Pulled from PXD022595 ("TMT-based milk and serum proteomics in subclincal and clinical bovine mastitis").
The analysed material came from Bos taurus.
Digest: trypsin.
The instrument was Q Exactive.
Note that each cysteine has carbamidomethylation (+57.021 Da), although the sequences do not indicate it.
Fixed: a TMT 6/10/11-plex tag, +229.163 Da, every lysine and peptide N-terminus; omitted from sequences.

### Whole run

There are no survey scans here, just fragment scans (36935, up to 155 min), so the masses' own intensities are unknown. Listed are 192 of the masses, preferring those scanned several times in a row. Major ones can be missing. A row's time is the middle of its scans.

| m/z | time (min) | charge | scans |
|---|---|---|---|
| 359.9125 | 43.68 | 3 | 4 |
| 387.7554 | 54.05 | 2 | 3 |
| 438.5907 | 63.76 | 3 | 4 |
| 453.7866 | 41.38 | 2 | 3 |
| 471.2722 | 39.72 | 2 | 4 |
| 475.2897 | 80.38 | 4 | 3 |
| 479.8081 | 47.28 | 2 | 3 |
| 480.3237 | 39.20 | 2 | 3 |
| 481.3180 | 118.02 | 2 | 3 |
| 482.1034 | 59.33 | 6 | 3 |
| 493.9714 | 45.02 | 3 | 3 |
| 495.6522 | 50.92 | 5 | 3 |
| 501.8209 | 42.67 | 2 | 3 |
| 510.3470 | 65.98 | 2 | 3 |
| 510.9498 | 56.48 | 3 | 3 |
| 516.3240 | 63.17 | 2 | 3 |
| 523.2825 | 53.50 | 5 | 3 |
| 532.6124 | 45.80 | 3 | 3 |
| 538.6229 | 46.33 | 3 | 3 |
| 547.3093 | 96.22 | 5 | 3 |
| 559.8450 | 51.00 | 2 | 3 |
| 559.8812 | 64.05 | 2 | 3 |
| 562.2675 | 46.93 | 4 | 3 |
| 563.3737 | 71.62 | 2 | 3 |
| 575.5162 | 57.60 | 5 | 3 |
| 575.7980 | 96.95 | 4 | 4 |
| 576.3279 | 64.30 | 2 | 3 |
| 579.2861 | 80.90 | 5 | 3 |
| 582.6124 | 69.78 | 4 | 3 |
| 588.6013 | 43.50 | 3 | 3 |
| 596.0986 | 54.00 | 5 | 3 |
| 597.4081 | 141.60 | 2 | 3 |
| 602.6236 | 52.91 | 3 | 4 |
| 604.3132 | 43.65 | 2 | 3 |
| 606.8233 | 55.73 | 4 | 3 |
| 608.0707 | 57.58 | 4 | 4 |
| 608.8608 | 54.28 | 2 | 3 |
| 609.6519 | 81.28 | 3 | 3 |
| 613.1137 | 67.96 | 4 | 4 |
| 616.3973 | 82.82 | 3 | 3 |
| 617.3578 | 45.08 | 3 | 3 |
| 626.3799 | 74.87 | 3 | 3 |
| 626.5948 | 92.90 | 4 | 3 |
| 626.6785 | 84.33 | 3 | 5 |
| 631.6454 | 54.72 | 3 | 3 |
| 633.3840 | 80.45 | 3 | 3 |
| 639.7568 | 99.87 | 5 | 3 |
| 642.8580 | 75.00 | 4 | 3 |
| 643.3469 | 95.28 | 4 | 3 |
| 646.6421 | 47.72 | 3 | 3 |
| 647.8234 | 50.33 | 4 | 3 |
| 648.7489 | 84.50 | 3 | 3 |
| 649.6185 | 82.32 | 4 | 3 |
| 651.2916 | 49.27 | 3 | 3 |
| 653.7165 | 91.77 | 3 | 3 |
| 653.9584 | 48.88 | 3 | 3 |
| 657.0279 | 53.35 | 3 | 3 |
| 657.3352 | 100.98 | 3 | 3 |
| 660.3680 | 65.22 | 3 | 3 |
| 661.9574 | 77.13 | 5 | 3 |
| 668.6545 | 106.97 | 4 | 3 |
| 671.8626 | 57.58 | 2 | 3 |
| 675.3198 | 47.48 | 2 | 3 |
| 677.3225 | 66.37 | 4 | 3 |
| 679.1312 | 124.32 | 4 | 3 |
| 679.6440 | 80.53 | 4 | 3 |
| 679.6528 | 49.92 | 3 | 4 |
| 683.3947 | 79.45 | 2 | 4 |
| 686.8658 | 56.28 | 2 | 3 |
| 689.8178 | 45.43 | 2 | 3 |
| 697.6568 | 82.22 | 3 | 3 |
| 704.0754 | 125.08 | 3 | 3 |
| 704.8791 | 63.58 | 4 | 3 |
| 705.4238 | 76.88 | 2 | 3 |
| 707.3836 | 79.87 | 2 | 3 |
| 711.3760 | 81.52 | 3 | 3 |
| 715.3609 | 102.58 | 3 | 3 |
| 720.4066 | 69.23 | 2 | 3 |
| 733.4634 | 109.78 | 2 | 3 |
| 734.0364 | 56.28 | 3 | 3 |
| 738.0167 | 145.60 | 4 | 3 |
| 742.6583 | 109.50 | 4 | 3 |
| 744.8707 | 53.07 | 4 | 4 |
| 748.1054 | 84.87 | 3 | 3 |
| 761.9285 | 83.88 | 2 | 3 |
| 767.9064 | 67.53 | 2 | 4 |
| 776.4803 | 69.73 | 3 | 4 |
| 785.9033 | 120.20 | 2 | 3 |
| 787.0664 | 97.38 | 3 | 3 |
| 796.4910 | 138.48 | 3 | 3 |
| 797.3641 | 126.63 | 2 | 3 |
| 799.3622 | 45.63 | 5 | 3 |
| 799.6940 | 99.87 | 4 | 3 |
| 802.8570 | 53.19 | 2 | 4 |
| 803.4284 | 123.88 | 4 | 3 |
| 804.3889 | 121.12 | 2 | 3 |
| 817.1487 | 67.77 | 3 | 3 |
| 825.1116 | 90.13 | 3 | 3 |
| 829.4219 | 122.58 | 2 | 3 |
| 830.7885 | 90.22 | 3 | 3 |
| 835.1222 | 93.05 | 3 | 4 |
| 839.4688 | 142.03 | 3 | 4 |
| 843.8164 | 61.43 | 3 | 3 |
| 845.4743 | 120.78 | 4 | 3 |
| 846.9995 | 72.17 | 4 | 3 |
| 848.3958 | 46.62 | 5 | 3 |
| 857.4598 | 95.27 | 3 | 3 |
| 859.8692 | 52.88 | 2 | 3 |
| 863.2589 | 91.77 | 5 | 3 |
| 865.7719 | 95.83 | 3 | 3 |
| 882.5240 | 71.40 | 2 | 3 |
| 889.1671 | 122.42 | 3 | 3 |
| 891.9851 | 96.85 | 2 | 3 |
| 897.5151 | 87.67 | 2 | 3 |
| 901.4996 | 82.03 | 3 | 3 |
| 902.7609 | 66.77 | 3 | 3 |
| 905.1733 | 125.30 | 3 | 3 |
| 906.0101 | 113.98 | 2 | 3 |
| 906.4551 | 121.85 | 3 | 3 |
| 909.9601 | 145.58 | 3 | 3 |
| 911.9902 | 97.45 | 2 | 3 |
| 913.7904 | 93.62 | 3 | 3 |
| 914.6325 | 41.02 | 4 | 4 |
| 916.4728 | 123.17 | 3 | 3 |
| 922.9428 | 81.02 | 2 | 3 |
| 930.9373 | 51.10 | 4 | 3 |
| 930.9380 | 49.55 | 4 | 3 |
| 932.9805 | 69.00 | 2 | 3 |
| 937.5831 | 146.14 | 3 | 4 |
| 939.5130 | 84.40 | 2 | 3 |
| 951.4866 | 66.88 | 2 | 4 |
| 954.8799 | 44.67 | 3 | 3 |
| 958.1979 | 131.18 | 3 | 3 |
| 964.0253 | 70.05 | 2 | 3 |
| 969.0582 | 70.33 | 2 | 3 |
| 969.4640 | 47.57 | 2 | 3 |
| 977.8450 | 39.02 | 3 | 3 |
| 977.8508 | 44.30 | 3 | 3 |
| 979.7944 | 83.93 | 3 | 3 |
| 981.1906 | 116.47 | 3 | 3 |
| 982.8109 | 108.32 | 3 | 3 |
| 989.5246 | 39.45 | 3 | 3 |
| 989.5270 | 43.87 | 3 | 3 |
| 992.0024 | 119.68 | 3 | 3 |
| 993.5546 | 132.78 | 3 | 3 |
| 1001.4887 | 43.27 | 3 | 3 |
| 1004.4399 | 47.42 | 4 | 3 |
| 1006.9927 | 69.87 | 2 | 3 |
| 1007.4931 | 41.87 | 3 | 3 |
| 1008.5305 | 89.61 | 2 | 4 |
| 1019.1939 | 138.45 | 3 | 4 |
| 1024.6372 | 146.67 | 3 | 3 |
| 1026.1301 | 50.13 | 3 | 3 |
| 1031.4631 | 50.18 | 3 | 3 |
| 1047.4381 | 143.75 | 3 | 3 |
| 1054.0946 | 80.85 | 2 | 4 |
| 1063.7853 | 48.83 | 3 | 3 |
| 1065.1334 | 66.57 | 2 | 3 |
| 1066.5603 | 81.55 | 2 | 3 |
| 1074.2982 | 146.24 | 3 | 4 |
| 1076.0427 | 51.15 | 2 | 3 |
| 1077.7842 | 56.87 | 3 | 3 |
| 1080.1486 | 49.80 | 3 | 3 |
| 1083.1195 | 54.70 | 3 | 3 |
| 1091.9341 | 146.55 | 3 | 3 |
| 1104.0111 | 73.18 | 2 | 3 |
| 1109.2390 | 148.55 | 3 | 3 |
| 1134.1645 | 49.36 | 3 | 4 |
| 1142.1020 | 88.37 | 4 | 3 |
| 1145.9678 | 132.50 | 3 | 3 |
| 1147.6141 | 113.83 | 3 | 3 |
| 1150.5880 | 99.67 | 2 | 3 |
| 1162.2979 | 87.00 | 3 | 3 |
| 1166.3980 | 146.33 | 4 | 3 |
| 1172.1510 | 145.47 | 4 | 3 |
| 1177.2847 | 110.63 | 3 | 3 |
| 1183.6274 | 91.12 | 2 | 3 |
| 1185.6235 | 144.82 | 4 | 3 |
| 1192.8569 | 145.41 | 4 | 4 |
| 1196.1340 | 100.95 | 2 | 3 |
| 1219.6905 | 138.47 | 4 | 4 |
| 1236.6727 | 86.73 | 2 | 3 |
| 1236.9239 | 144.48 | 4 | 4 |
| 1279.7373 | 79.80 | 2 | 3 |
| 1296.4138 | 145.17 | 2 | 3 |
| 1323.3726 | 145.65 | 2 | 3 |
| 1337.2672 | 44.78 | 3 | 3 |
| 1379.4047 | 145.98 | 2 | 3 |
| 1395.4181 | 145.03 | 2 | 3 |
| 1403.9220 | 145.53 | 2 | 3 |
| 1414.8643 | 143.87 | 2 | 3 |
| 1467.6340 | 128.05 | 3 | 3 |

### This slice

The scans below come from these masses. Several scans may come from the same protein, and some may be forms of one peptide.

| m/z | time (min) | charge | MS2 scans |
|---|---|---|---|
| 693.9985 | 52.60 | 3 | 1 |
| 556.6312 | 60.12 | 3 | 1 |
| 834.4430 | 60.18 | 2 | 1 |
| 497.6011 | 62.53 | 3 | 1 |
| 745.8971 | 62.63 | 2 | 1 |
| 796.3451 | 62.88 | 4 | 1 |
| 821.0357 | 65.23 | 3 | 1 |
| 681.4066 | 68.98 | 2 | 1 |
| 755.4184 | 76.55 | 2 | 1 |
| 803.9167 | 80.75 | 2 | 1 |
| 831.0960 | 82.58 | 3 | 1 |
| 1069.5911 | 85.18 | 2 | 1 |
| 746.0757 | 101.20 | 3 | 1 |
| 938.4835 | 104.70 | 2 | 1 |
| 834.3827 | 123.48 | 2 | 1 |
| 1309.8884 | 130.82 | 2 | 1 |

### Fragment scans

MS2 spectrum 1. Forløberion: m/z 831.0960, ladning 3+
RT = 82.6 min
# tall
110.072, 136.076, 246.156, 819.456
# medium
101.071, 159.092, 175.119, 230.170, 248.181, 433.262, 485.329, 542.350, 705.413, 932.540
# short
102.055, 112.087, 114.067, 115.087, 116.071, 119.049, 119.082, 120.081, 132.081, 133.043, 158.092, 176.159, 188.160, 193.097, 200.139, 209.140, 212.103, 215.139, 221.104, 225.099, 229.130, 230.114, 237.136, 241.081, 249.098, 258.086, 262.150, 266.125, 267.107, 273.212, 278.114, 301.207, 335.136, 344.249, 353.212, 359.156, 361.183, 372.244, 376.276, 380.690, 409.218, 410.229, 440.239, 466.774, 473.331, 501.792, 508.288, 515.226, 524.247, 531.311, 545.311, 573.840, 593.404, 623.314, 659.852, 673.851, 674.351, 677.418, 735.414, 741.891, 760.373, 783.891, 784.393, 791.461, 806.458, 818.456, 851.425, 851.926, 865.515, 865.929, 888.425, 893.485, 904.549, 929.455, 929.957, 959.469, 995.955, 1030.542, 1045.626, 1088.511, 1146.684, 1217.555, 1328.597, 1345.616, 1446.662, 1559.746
Peak annotations: 175.119 y1 +R; 246.156 y2 +A; 361.183 y3 +D; 524.247 y4 +Y; 623.314 y5 +V; 760.373 y6 +H; 380.690 y6 2+; 888.425 y7 +Q; 959.469 y8 +A; 1088.511 y9 +E; 1217.555 y10 +E; 1345.616 y11 +Q; 1446.662 y12 +T; 1559.746 y13 +L; 301.207 b1 +A; 372.244 b2 +A; 485.329 b3 +L; 542.350 b4 +G; 705.413 b5 +Y; 819.456 b6 +N; 932.540 b7 +I; 1045.626 b8 +L; 158.092 y1-NH3; 229.130 y2-NH3; 1328.597 y11-NH3; 273.212 a1; 344.249 a2; 677.418 a5; 791.461 a6; 904.549 a7; 209.140 int(HV-CO); 212.103 int(TQ-H2O); 215.139 int(LT); 230.114 int(TQ); 237.136 int(HV); 266.125 int(QH); 278.114 int(YN); 335.136 int(GYN); 359.156 int(TQE); 515.226 int(HVYD); 101.071 immonium Q; 102.055 immonium E; 110.072 immonium H; 112.087 immonium R-NH3; 136.076 immonium Y; 230.170 cleaved tag
Ranked matches:
  AALGYNILTQEEAQHVYDAR | 0.99
Source protein: Complement component 8, alpha polypeptide (C8A, Q2KIH5)

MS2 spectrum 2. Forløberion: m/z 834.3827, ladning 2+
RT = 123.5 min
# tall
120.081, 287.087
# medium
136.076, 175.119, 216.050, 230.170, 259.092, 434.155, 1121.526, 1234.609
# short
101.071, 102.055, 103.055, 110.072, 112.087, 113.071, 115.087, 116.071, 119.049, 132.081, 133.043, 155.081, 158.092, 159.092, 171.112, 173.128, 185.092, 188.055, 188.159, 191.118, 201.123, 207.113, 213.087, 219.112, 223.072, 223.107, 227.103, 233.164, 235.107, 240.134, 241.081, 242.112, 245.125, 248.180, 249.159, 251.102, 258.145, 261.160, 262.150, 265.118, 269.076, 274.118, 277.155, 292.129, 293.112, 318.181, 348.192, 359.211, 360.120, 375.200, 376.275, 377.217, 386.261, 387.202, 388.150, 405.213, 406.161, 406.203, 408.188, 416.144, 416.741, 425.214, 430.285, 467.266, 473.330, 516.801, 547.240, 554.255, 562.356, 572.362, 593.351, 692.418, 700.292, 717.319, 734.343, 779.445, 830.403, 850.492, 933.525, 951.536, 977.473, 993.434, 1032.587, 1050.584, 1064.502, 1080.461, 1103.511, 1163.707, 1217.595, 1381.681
Peak annotations: nothing assigned
Ranked matches: no reliable match

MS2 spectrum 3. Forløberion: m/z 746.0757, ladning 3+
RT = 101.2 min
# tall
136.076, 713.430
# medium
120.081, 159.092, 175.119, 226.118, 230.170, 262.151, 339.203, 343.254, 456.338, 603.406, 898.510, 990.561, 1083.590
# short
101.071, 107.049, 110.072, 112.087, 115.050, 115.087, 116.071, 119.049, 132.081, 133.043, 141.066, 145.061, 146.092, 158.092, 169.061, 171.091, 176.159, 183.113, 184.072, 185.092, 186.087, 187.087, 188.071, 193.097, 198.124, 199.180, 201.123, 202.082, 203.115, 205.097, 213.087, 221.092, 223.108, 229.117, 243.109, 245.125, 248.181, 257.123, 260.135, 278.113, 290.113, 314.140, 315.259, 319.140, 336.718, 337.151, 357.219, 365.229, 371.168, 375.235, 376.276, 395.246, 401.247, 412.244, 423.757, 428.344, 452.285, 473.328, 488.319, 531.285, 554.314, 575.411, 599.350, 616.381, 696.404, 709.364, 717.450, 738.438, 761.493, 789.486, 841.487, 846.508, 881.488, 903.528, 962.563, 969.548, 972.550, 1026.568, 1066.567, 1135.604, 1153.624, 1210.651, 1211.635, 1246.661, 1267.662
Peak annotations: 175.119 y1 +R; 262.151 y2 +S; 375.235 y3 +I; 488.319 y4 +L; 616.381 y5 +Q; 713.430 y6 +P; 357.219 y6 2+; 841.487 y7 +Q; 898.510 y8 +G; 969.548 y9 +A; 1026.568 y10 +G; 1083.590 y11 +G; 1246.661 y12 +Y; 343.254 b1 +L; 456.338 b2 +L; 603.406 b3 +F; 789.486 b4 +W; 846.508 b5 +G; 903.528 b6 +G; 990.561 b7 +S; 1153.624 b8 +Y; 1210.651 b9 +G; 1267.662 b10 +G; 158.092 y1-NH3; 245.125 y2-NH3; 599.350 y5-NH3; 696.404 y6-NH3; 412.244 y7-H2O 2+; 881.488 y8-NH3; 1066.567 y11-NH3; 972.550 b7-H2O; 1135.604 b8-H2O; 315.259 a1; 428.344 a2; 575.411 a3; 761.493 a4; 962.563 a7; 115.050 int(GG); 145.061 int(GS); 183.113 int(IS-H2O); 184.072 int(GGS-H2O); 186.087 int(GQ); 193.097 int(YG-CO); 198.124 int(QP-CO); 201.123 int(IS); 202.082 int(GGS); 221.092 int(YG); 226.118 int(QP); 243.109 int(GGAG); 257.123 int(AGQ); 278.113 int(YGG); 339.203 int(PQL); 452.285 int(PQLI); 101.071 immonium Q; 112.087 immonium R-NH3; 120.081 immonium F; 136.076 immonium Y; 159.092 immonium W; 230.170 cleaved tag
Ranked matches:
  LLFWGGSYGGAGQPQLISR | 0.99
Source protein: Vitronectin (VTN, Q3ZBS7)

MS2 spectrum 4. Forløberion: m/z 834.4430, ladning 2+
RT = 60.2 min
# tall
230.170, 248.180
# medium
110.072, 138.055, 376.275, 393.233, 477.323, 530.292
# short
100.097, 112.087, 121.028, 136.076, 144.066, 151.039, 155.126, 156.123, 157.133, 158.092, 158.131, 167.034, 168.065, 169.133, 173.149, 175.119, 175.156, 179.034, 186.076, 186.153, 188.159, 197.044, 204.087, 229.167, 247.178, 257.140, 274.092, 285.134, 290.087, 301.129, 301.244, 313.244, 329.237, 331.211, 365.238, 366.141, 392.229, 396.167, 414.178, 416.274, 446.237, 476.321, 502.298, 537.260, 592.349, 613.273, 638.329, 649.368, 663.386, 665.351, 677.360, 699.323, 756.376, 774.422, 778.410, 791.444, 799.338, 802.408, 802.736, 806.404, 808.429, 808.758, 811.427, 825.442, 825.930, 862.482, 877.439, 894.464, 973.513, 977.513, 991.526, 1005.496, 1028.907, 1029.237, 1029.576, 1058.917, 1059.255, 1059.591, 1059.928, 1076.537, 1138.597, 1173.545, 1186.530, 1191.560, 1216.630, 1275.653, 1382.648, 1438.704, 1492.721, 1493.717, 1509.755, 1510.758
Peak annotations: 376.275 y1 +K; 477.323 y2 +T; 592.349 y3 +D; 663.386 y4 +A; 791.444 y5 +Q; 862.482 y6 +A; 991.526 y7 +E; 1138.597 y8 +F; 1275.653 y9 +H; 638.329 y9 2+; 393.233 b1 +Y; 530.292 b2 +H; 677.360 b3 +F; 806.404 b4 +E; 877.439 b5 +A; 1005.496 b6 +Q; 1076.537 b7 +A; 1191.560 b8 +D; 774.422 y5-NH3; 973.513 y7-H2O; 1173.545 b8-H2O; 365.238 a1; 502.298 a2; 649.368 a3; 778.410 a4; 825.442 precursor-H2O 2+; 825.930 precursor-NH3 2+; 257.140 int(HF-CO); 285.134 int(HF); 396.167 int(HFE-H2O); 414.178 int(HFE); 110.072 immonium H; 136.076 immonium Y; 230.170 cleaved tag
Ranked matches:
  YHFEAQADTK | 0.99
Source protein: Complement component 8, alpha polypeptide (C8A, Q2KIH5)

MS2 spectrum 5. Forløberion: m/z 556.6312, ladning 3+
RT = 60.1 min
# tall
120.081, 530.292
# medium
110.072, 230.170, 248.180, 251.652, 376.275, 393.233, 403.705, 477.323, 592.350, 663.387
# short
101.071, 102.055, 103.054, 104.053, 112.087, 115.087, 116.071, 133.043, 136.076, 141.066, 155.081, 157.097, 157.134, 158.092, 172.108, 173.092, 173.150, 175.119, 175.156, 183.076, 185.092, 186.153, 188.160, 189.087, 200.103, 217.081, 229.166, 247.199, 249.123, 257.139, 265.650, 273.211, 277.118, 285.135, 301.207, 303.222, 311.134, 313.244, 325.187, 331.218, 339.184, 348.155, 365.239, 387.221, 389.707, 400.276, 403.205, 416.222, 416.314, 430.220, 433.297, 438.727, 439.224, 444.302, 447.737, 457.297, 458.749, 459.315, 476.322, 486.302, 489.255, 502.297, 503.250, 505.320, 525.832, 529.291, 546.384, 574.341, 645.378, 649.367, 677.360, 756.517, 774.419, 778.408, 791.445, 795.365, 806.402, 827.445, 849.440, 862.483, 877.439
Same neutral mass as scan 4, at another charge and at about the same time. Shared peaks include scan 4's b4, b5, y1, y2, y3, y4, y5 and y6.
Peak annotations: 376.275 y1 +K; 477.323 y2 +T; 592.350 y3 +D; 663.387 y4 +A; 791.445 y5 +Q; 862.483 y6 +A; 393.233 b1 +Y; 530.292 b2 +H; 265.650 b2 2+; 677.360 b3 +F; 339.184 b3 2+; 806.402 b4 +E; 403.705 b4 2+; 877.439 b5 +A; 439.224 b5 2+; 503.250 b6 2+ +Q; 459.315 y2-H2O; 574.341 y3-H2O; 645.378 y4-H2O; 774.419 y5-NH3; 387.221 y5-H2O 2+; 430.220 b5-H2O 2+; 365.239 a1; 502.297 a2; 649.367 a3; 778.408 a4; 849.440 a5; 172.108 int(AQ-CO); 189.087 int(DT-CO); 200.103 int(AQ); 217.081 int(DT); 249.123 int(FE-CO); 257.139 int(HF-CO); 277.118 int(FE); 285.135 int(HF); 348.155 int(FEA); 101.071 immonium Q; 102.055 immonium E; 110.072 immonium H; 120.081 immonium F; 136.076 immonium Y; 230.170 cleaved tag
Ranked matches:
  YHFEAQADTK | 0.99
Source protein: Complement component 8, alpha polypeptide (C8A, Q2KIH5)

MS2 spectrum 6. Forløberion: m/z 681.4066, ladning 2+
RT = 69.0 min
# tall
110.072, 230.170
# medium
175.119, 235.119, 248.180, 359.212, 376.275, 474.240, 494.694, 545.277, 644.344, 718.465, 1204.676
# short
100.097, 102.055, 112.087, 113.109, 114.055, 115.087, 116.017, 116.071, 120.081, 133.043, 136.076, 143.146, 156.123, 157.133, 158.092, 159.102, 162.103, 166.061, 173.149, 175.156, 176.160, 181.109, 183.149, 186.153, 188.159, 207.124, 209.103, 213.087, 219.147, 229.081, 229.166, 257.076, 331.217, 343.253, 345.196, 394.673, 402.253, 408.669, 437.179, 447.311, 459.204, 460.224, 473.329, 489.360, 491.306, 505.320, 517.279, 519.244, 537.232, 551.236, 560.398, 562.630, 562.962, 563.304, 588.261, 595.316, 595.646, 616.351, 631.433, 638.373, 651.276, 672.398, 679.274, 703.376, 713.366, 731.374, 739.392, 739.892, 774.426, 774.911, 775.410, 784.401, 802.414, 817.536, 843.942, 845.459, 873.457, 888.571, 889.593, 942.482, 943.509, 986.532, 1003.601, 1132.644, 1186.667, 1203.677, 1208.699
Peak annotations: 376.275 y1 +K; 489.360 y2 +L; 560.398 y3 +A; 631.433 y4 +A; 718.465 y5 +S; 817.536 y6 +V; 888.571 y7 +A; 1003.601 y8 +D; 359.212 b1 +E; 474.240 b2 +D; 545.277 b3 +A; 644.344 b4 +V; 731.374 b5 +S; 802.414 b6 +A; 873.457 b7 +A; 986.532 b8 +L; 713.366 b5-H2O; 784.401 b6-H2O; 331.217 a1; 517.279 a3; 616.351 a4; 845.459 a7; 672.398 precursor-H2O 2+; 102.055 immonium E; 230.170 cleaved tag
Ranked matches:
  EDAVSAALK | 0.99
Source protein: Lumican (LUM, Q05443)

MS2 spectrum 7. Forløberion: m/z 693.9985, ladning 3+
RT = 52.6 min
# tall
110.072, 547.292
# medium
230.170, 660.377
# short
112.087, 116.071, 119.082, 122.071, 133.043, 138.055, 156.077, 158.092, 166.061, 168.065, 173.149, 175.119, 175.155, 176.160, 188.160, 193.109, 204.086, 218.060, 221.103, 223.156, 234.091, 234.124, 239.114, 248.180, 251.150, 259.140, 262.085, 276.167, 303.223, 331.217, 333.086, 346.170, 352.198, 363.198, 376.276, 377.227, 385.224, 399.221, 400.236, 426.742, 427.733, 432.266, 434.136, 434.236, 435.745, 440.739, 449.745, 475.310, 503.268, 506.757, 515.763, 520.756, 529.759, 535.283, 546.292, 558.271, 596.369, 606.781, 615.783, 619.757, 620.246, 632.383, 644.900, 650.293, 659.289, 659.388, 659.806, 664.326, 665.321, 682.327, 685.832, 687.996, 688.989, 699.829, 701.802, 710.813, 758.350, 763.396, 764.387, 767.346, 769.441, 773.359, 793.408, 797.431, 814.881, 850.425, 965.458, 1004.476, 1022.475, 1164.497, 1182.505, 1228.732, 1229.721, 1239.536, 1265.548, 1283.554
Peak annotations: 175.119 y1 +R; 276.167 y2 +T; 363.198 y3 +S; 434.236 y4 +A; 535.283 y5 +T; 664.326 y6 +E; 763.396 y7 +V; 850.425 y8 +S; 965.458 y9 +D; 1022.475 y10 +G; 1182.505 y11 +C; 1283.554 y12 +T; 710.813 y13 2+ +H; 767.346 y14 2+ +L; 331.217 b1 +T; 432.266 b2 +T; 547.292 b3 +D; 660.377 b4 +L; 797.431 b5 +H; 399.221 b5 2+; 449.745 b6 2+ +T; 529.759 b7 2+ +C; 558.271 b8 2+ +G; 615.783 b9 2+ +D; 773.359 b12 2+ +SVE; 158.092 y1-NH3; 259.140 y2-NH3; 346.170 y3-NH3; 1164.497 y11-H2O; 1265.548 y12-H2O; 701.802 y13-H2O 2+; 758.350 y14-H2O 2+; 440.739 b6-H2O 2+; 520.756 b7-H2O 2+; 606.781 b9-H2O 2+; 650.293 b10-H2O 2+; 699.829 b11-H2O 2+; 814.881 b13-H2O 2+; 303.223 a1; 632.383 a4; 769.441 a5; 687.996 precursor-H2O 3+; 218.060 int(CG); 221.103 int(HT-H2O); 223.156 int(LH-CO); 234.091 int(TC-CO); 239.114 int(HT); 251.150 int(LH); 262.085 int(TC); 333.086 int(CGD); 352.198 int(LHT); 434.136 int(TCGD); 110.072 immonium H; 112.087 immonium R-NH3; 133.043 immonium C(cam); 230.170 cleaved tag
Ranked matches:
  TTDLHTCGDSVETASTR | 0.99
Source protein: Pantetheinase (VNN1, Q58CQ9)

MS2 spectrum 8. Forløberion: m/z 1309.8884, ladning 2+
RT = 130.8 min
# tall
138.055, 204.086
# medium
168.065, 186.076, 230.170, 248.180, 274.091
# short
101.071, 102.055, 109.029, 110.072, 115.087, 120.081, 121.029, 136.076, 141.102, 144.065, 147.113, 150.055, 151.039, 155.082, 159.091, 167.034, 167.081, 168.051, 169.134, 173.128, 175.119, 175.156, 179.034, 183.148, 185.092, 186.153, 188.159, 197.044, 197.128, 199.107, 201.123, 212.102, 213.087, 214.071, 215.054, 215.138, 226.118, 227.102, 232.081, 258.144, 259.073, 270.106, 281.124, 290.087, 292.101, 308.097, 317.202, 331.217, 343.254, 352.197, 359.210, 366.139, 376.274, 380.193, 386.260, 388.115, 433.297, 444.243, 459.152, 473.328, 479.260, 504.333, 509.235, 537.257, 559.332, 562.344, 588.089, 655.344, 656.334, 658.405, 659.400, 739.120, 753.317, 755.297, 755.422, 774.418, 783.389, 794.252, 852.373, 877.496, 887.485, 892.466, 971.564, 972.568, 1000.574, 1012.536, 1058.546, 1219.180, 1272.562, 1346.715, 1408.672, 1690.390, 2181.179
Peak annotations: nothing assigned
Ranked matches: not identified

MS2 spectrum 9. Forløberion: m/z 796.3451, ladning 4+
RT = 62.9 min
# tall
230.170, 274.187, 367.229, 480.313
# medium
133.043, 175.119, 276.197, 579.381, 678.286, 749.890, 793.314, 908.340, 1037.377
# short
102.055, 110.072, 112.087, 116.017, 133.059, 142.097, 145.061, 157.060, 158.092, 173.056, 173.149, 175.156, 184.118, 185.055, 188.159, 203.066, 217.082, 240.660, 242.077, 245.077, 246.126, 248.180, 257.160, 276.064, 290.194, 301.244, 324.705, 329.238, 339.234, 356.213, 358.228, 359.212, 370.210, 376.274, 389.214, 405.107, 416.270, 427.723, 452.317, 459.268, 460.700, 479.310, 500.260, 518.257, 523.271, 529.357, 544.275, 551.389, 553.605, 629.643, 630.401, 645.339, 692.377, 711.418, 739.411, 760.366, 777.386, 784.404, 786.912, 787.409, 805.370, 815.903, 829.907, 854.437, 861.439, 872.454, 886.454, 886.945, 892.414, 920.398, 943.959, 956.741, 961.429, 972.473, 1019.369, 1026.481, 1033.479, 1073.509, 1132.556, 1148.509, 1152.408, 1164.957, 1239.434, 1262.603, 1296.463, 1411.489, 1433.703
Peak annotations: 175.119 y1 +R; 274.187 y2 +V; 389.214 y3 +D; 518.257 y4 +E; 678.286 y5 +C; 793.314 y6 +D; 908.340 y7 +D; 1037.377 y8 +E; 1152.408 y9 +D; 1239.434 y10 +S; 1296.463 y11 +G; 1411.489 y12 +D; 367.229 b1 +H; 184.118 b1 2+; 480.313 b2 +L; 240.660 b2 2+; 579.381 b3 +V; 290.194 b3 2+; 739.411 b4 +C; 370.210 b4 2+; 854.437 b5 +N[Deamidated]; 427.723 b5 2+; 1026.481 b7 +GD; 692.377 b8 2+ +K; 749.890 b9 2+ +D; 500.260 b9 3+; 829.907 b10 2+ +C; 553.605 b10 3+; 886.454 b11 2+ +L; 943.959 b12 2+ +D; 629.643 b12 3+; 972.473 b13 2+ +G; 1073.509 b15 2+ +SD; 158.092 y1-NH3; 257.160 y2-NH3; 1019.369 y8-H2O; 339.234 a1; 452.317 a2; 551.389 a3; 711.418 a4; 145.061 int(GS); 173.056 int(N[Deamidated]G); 185.055 int(SD-H2O); 203.066 int(SD); 217.082 int(DE-CO); 245.077 int(DE); 276.064 int(CN[Deamidated]); 405.107 int(DCE); 645.339 int(N[Deamidated]GDK); 102.055 immonium E; 110.072 immonium H; 112.087 immonium R-NH3; 133.043 immonium C(cam); 230.170 cleaved tag
Ranked matches:
  HLVCN[Deamidated]GDKDCLDGSDEDDCEDVR | 0.99
Source protein: Complement component 8, alpha polypeptide (C8A, Q2KIH5)

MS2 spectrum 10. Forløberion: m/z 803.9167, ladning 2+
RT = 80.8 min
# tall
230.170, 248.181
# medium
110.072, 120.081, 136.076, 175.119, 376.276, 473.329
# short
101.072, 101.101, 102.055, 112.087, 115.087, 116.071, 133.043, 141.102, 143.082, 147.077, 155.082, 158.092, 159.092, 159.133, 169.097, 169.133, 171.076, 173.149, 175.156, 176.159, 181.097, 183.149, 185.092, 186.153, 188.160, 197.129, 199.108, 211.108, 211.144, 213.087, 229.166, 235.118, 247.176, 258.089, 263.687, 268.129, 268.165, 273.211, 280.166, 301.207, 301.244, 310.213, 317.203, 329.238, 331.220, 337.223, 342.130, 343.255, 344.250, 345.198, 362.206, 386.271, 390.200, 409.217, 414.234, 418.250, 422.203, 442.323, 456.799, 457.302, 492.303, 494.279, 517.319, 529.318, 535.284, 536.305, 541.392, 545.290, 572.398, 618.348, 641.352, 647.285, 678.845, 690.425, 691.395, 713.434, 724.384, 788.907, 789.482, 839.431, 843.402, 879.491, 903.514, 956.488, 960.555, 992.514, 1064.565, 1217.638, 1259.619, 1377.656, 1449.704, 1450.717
Peak annotations: 175.119 y1 +R; 409.217 y3 +YA; 960.555 y8; 1217.638 y10 +PC; 390.200 b1 +C; 647.285 b3 +PC; 843.402 b5 +PV; 956.488 b6 +L; 158.092 y1-NH3; 362.206 a1; 102.055 immonium E; 112.087 immonium R-NH3; 133.043 immonium C(cam); 136.076 immonium Y; 230.170 cleaved tag
Ranked matches:
  CPCPVLLEYAR | 0.90
Source protein: von Willebrand factor (VWF, P80012)

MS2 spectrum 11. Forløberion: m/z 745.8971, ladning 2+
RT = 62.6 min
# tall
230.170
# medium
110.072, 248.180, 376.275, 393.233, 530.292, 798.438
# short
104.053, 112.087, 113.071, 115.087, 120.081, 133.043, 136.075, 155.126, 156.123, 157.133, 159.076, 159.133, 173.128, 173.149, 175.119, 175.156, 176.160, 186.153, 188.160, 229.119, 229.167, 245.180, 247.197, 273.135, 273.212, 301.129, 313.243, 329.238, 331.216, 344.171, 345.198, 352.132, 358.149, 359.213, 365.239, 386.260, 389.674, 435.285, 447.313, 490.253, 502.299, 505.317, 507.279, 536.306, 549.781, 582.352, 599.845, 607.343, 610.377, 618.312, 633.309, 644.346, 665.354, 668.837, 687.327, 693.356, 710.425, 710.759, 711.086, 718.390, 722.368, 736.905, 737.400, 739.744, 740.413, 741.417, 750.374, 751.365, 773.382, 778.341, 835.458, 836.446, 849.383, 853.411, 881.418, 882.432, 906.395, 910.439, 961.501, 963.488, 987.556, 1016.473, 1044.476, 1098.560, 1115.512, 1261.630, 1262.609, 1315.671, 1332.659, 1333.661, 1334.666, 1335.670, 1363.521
Peak annotations: 376.275 y1 +K; 447.313 y2 +A; 610.377 y3 +Y; 741.417 y4 +M; 798.438 y5 +G; 961.501 y6 +Y; 1098.560 y7 +H; 549.781 y7 2+; 393.233 b1 +Y; 530.292 b2 +H; 693.356 b3 +Y; 750.374 b4 +G; 881.418 b5 +M; 1044.476 b6 +Y; 1115.512 b7 +A; 365.239 a1; 502.299 a2; 665.354 a3; 352.132 int(YGM); 358.149 int(HYG); 104.053 immonium M; 110.072 immonium H; 136.075 immonium Y; 230.170 cleaved tag
Ranked matches:
  YHYGMYAK | 0.99
Source protein: Complement component 8, alpha polypeptide (C8A, Q2KIH5)

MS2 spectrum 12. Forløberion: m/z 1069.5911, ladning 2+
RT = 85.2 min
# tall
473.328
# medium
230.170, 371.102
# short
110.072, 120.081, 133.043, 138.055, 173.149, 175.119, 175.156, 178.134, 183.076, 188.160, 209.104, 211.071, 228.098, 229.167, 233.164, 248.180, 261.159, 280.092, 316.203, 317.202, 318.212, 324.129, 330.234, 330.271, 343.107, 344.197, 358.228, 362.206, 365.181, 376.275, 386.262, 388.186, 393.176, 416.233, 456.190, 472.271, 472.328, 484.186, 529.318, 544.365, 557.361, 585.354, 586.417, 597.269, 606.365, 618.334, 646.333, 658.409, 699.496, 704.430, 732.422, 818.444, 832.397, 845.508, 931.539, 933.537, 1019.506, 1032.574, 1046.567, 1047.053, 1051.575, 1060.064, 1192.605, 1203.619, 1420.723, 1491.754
Peak annotations: 376.275 y1 +K; 473.328 y2 +P; 544.365 y3 +A; 658.409 y4 +N; 933.537 y6 +QF; 646.333 y9 2+ +NED; 358.228 b1 +Q; 472.271 b2 +N; 585.354 b3 +L; 732.422 b4 +F; 845.508 b5 +L; 1203.619 b8 +NED; 330.234 a1; 557.361 a3; 704.430 a4; 1060.064 precursor-NH3 2+; 233.164 int(LF-CO); 261.159 int(LF); 120.081 immonium F; 230.170 cleaved tag
Ranked matches:
  QNLFLNEDQFNAPK with an M+2 precursor | 0.90
Source protein: Pantetheinase (VNN1, Q58CQ9)

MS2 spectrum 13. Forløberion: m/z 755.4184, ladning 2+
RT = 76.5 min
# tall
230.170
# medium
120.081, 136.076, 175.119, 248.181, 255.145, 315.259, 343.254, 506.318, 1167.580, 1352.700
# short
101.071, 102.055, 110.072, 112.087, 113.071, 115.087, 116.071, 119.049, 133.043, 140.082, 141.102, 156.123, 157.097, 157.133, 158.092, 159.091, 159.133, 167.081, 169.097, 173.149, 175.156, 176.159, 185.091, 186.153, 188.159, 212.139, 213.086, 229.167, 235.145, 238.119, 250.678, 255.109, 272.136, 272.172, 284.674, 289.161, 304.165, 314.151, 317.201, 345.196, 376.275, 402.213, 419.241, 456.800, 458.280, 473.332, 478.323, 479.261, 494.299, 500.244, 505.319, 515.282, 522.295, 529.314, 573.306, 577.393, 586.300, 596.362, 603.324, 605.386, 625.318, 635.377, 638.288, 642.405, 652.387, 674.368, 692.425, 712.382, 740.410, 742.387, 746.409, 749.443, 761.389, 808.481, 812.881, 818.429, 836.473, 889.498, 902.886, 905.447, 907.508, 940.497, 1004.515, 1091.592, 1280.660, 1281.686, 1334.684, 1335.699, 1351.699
Peak annotations: 175.119 y1 +R; 272.172 y2 +P; 419.241 y3 +F; 603.324 y5 +PS; 674.368 y6 +A; 761.389 y7 +S; 905.447 y9 +SG; 1004.515 y10 +V; 1167.580 y11 +Y; 343.254 b1 +I; 506.318 b2 +Y; 605.386 b3 +V; 749.443 b5 +SG; 836.473 b6 +S; 907.508 b7 +A; 1091.592 b9 +PS; 158.092 y1-NH3; 255.145 y2-NH3; 402.213 y3-NH3; 586.300 y5-NH3; 889.498 b7-H2O; 315.259 a1; 478.323 a2; 577.393 a3; 808.481 a6; 746.409 precursor-H2O 2+; 141.102 int(AP-CO); 157.097 int(PS-CO); 167.081 int(PS-H2O); 169.097 int(AP); 185.091 int(PS); 112.087 immonium R-NH3; 120.081 immonium F; 136.076 immonium Y; 230.170 cleaved tag
Ranked matches:
  IYVSGSAPSFPR | 0.99
Source protein: Vitronectin (VTN, Q3ZBS7)

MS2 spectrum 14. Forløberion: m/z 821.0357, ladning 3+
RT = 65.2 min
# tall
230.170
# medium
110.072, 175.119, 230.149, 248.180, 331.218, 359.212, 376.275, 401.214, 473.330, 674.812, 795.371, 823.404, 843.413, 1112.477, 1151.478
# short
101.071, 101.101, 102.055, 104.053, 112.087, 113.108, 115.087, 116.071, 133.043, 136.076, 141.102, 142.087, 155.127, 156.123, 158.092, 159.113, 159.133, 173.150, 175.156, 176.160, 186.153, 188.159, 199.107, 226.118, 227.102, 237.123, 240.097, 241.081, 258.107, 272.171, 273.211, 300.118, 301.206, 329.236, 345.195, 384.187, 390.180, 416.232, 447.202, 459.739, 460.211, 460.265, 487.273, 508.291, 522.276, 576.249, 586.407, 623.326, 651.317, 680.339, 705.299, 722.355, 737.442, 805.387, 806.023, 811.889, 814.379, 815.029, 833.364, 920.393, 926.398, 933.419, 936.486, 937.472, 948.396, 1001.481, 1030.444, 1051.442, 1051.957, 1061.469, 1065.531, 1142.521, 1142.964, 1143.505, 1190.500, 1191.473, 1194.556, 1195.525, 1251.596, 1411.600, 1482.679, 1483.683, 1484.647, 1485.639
Peak annotations: 175.119 y1 +R; 272.171 y2 +P; 843.413 y7; 1142.521 y10 +PSD; 301.206 b1 +A; 416.232 b2 +D; 705.299 b4 +CE; 933.419 b6 +DL; 1061.469 b7 +Q; 1190.500 b8 +E; 158.092 y1-NH3; 811.889 y14-H2O 2+; 1484.647 b11-H2O; 1485.639 b11-NH3; 273.211 a1; 815.029 precursor-NH3 3+; 101.071 immonium Q; 102.055 immonium E; 112.087 immonium R-NH3; 133.043 immonium C(cam); 230.170 cleaved tag
Ranked matches:
  ADCEDLQEQPSDPCSLNPR with an M+1 precursor | 0.75
Source protein: von Willebrand factor (VWF, P80012), if the peptide is right

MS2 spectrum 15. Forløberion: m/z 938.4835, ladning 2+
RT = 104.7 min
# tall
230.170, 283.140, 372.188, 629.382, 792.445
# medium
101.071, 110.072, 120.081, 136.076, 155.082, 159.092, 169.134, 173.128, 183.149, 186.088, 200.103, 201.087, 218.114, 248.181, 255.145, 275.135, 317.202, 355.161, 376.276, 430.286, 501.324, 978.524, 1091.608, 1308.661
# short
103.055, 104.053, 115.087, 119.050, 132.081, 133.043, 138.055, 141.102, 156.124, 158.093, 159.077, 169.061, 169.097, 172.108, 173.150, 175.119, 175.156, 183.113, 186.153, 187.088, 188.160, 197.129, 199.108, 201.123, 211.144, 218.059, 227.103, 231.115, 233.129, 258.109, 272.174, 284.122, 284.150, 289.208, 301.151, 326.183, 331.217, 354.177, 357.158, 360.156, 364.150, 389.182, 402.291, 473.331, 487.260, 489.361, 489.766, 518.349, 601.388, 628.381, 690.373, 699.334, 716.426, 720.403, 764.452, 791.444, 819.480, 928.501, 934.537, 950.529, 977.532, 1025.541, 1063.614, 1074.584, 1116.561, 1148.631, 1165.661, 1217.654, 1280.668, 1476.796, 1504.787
Peak annotations: 218.114 y2 +QA; 275.135 y3 +G; 372.188 y4 +P; 317.202 b1 +S; 430.286 b2 +I; 501.324 b3 +A; 629.382 b4 +Q; 792.445 b5 +Y; 978.524 b6 +W; 1091.608 b7 +L; 1148.631 b8 +G; 1308.661 b9 +C; 1504.787 b11 +PV; 200.103 y2-H2O; 201.087 y2-NH3; 258.109 y3-NH3; 354.177 y4-H2O; 355.161 y4-NH3; 1074.584 b7-NH3; 289.208 a1; 402.291 a2; 473.331 a3; 601.388 a4; 764.452 a5; 950.529 a6; 1063.614 a7; 1280.668 a9; 1476.796 a11; 155.082 int(PG); 158.093 int(GQ-CO); 169.134 int(PV-CO); 186.088 int(GQ); 197.129 int(PV); 218.059 int(GC); 283.140 int(PGQ); 357.158 int(CPV); 101.071 immonium Q; 133.043 immonium C(cam); 136.076 immonium Y; 159.092 immonium W; 230.170 cleaved tag
Ranked matches:
  SIAQYWLGCPVPGQA | 0.99
Source protein: Vitronectin (VTN, Q3ZBS7)

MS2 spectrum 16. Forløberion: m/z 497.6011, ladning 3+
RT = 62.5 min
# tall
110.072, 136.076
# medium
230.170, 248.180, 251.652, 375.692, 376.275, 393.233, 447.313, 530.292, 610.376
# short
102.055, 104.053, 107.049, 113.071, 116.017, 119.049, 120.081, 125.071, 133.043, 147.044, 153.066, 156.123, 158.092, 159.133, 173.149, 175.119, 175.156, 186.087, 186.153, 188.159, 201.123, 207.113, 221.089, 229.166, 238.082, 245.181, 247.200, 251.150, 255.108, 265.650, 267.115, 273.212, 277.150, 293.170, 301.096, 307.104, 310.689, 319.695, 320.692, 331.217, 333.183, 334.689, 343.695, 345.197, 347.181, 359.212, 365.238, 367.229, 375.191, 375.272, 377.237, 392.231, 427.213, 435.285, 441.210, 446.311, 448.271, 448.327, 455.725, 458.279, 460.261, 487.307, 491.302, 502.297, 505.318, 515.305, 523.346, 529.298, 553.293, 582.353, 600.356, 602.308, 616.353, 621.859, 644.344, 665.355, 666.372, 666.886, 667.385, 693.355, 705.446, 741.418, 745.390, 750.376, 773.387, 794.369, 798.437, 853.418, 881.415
Same neutral mass as scan 11, at another charge and at about the same time. Shared peaks include scan 11's b3, b4, b5, y1, y2, y3, y4 and y5.
Peak annotations: 376.275 y1 +K; 447.313 y2 +A; 610.376 y3 +Y; 741.418 y4 +M; 798.437 y5 +G; 393.233 b1 +Y; 530.292 b2 +H; 265.650 b2 2+; 693.355 b3 +Y; 347.181 b3 2+; 750.376 b4 +G; 375.692 b4 2+; 881.415 b5 +M; 441.210 b5 2+; 365.238 a1; 502.297 a2; 665.355 a3; 853.418 a5; 104.053 immonium M; 110.072 immonium H; 136.076 immonium Y; 230.170 cleaved tag
Ranked matches:
  YHYGMYAK | 0.99
Source protein: Complement component 8, alpha polypeptide (C8A, Q2KIH5)

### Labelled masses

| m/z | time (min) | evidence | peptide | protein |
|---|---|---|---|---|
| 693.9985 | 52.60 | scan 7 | TTDLHTCGDSVETASTR | VNN1 |
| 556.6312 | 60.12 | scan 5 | YHFEAQADTK | C8A |
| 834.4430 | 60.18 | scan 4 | YHFEAQADTK | C8A |
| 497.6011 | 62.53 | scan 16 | YHYGMYAK | C8A |
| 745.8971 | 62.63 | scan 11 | YHYGMYAK | C8A |
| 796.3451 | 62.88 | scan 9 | HLVCN[Deamidated]GDKDCLDGSDEDDCEDVR | C8A |
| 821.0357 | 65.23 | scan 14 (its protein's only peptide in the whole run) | ADCEDLQEQPSDPCSLNPR with an M+1 precursor (uncertain) | VWF, if the peptide is right (rests on one peptide) |
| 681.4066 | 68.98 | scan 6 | EDAVSAALK | LUM |
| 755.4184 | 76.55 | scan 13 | IYVSGSAPSFPR | VTN |
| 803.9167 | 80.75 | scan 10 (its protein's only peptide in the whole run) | CPCPVLLEYAR | VWF (rests on one peptide) |
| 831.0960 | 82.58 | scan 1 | AALGYNILTQEEAQHVYDAR | C8A |
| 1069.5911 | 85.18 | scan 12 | QNLFLNEDQFNAPK with an M+2 precursor | VNN1 |
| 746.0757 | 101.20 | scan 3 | LLFWGGSYGGAGQPQLISR | VTN |
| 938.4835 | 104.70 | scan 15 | SIAQYWLGCPVPGQA | VTN |
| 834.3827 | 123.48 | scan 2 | unlabelled | - |
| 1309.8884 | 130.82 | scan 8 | unlabelled | - |

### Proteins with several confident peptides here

- Scans 1, 4, 5, 9, 11 and 16: 4 peptides of Complement component 8, alpha polypeptide (C8A, Q2KIH5). These scans cover residues 115-137, 155-174, 218-227 and 328-335 of its 589 residues.
- Scans 3, 13 and 15: 3 peptides of Vitronectin (VTN, Q3ZBS7). These scans cover residues 315-333, 350-361 and 462-476 of its 476 residues.
- Scans 7 and 12: 2 peptides of Pantetheinase (VNN1, Q58CQ9). These scans cover residues 180-193 and 406-422 of its 510 residues.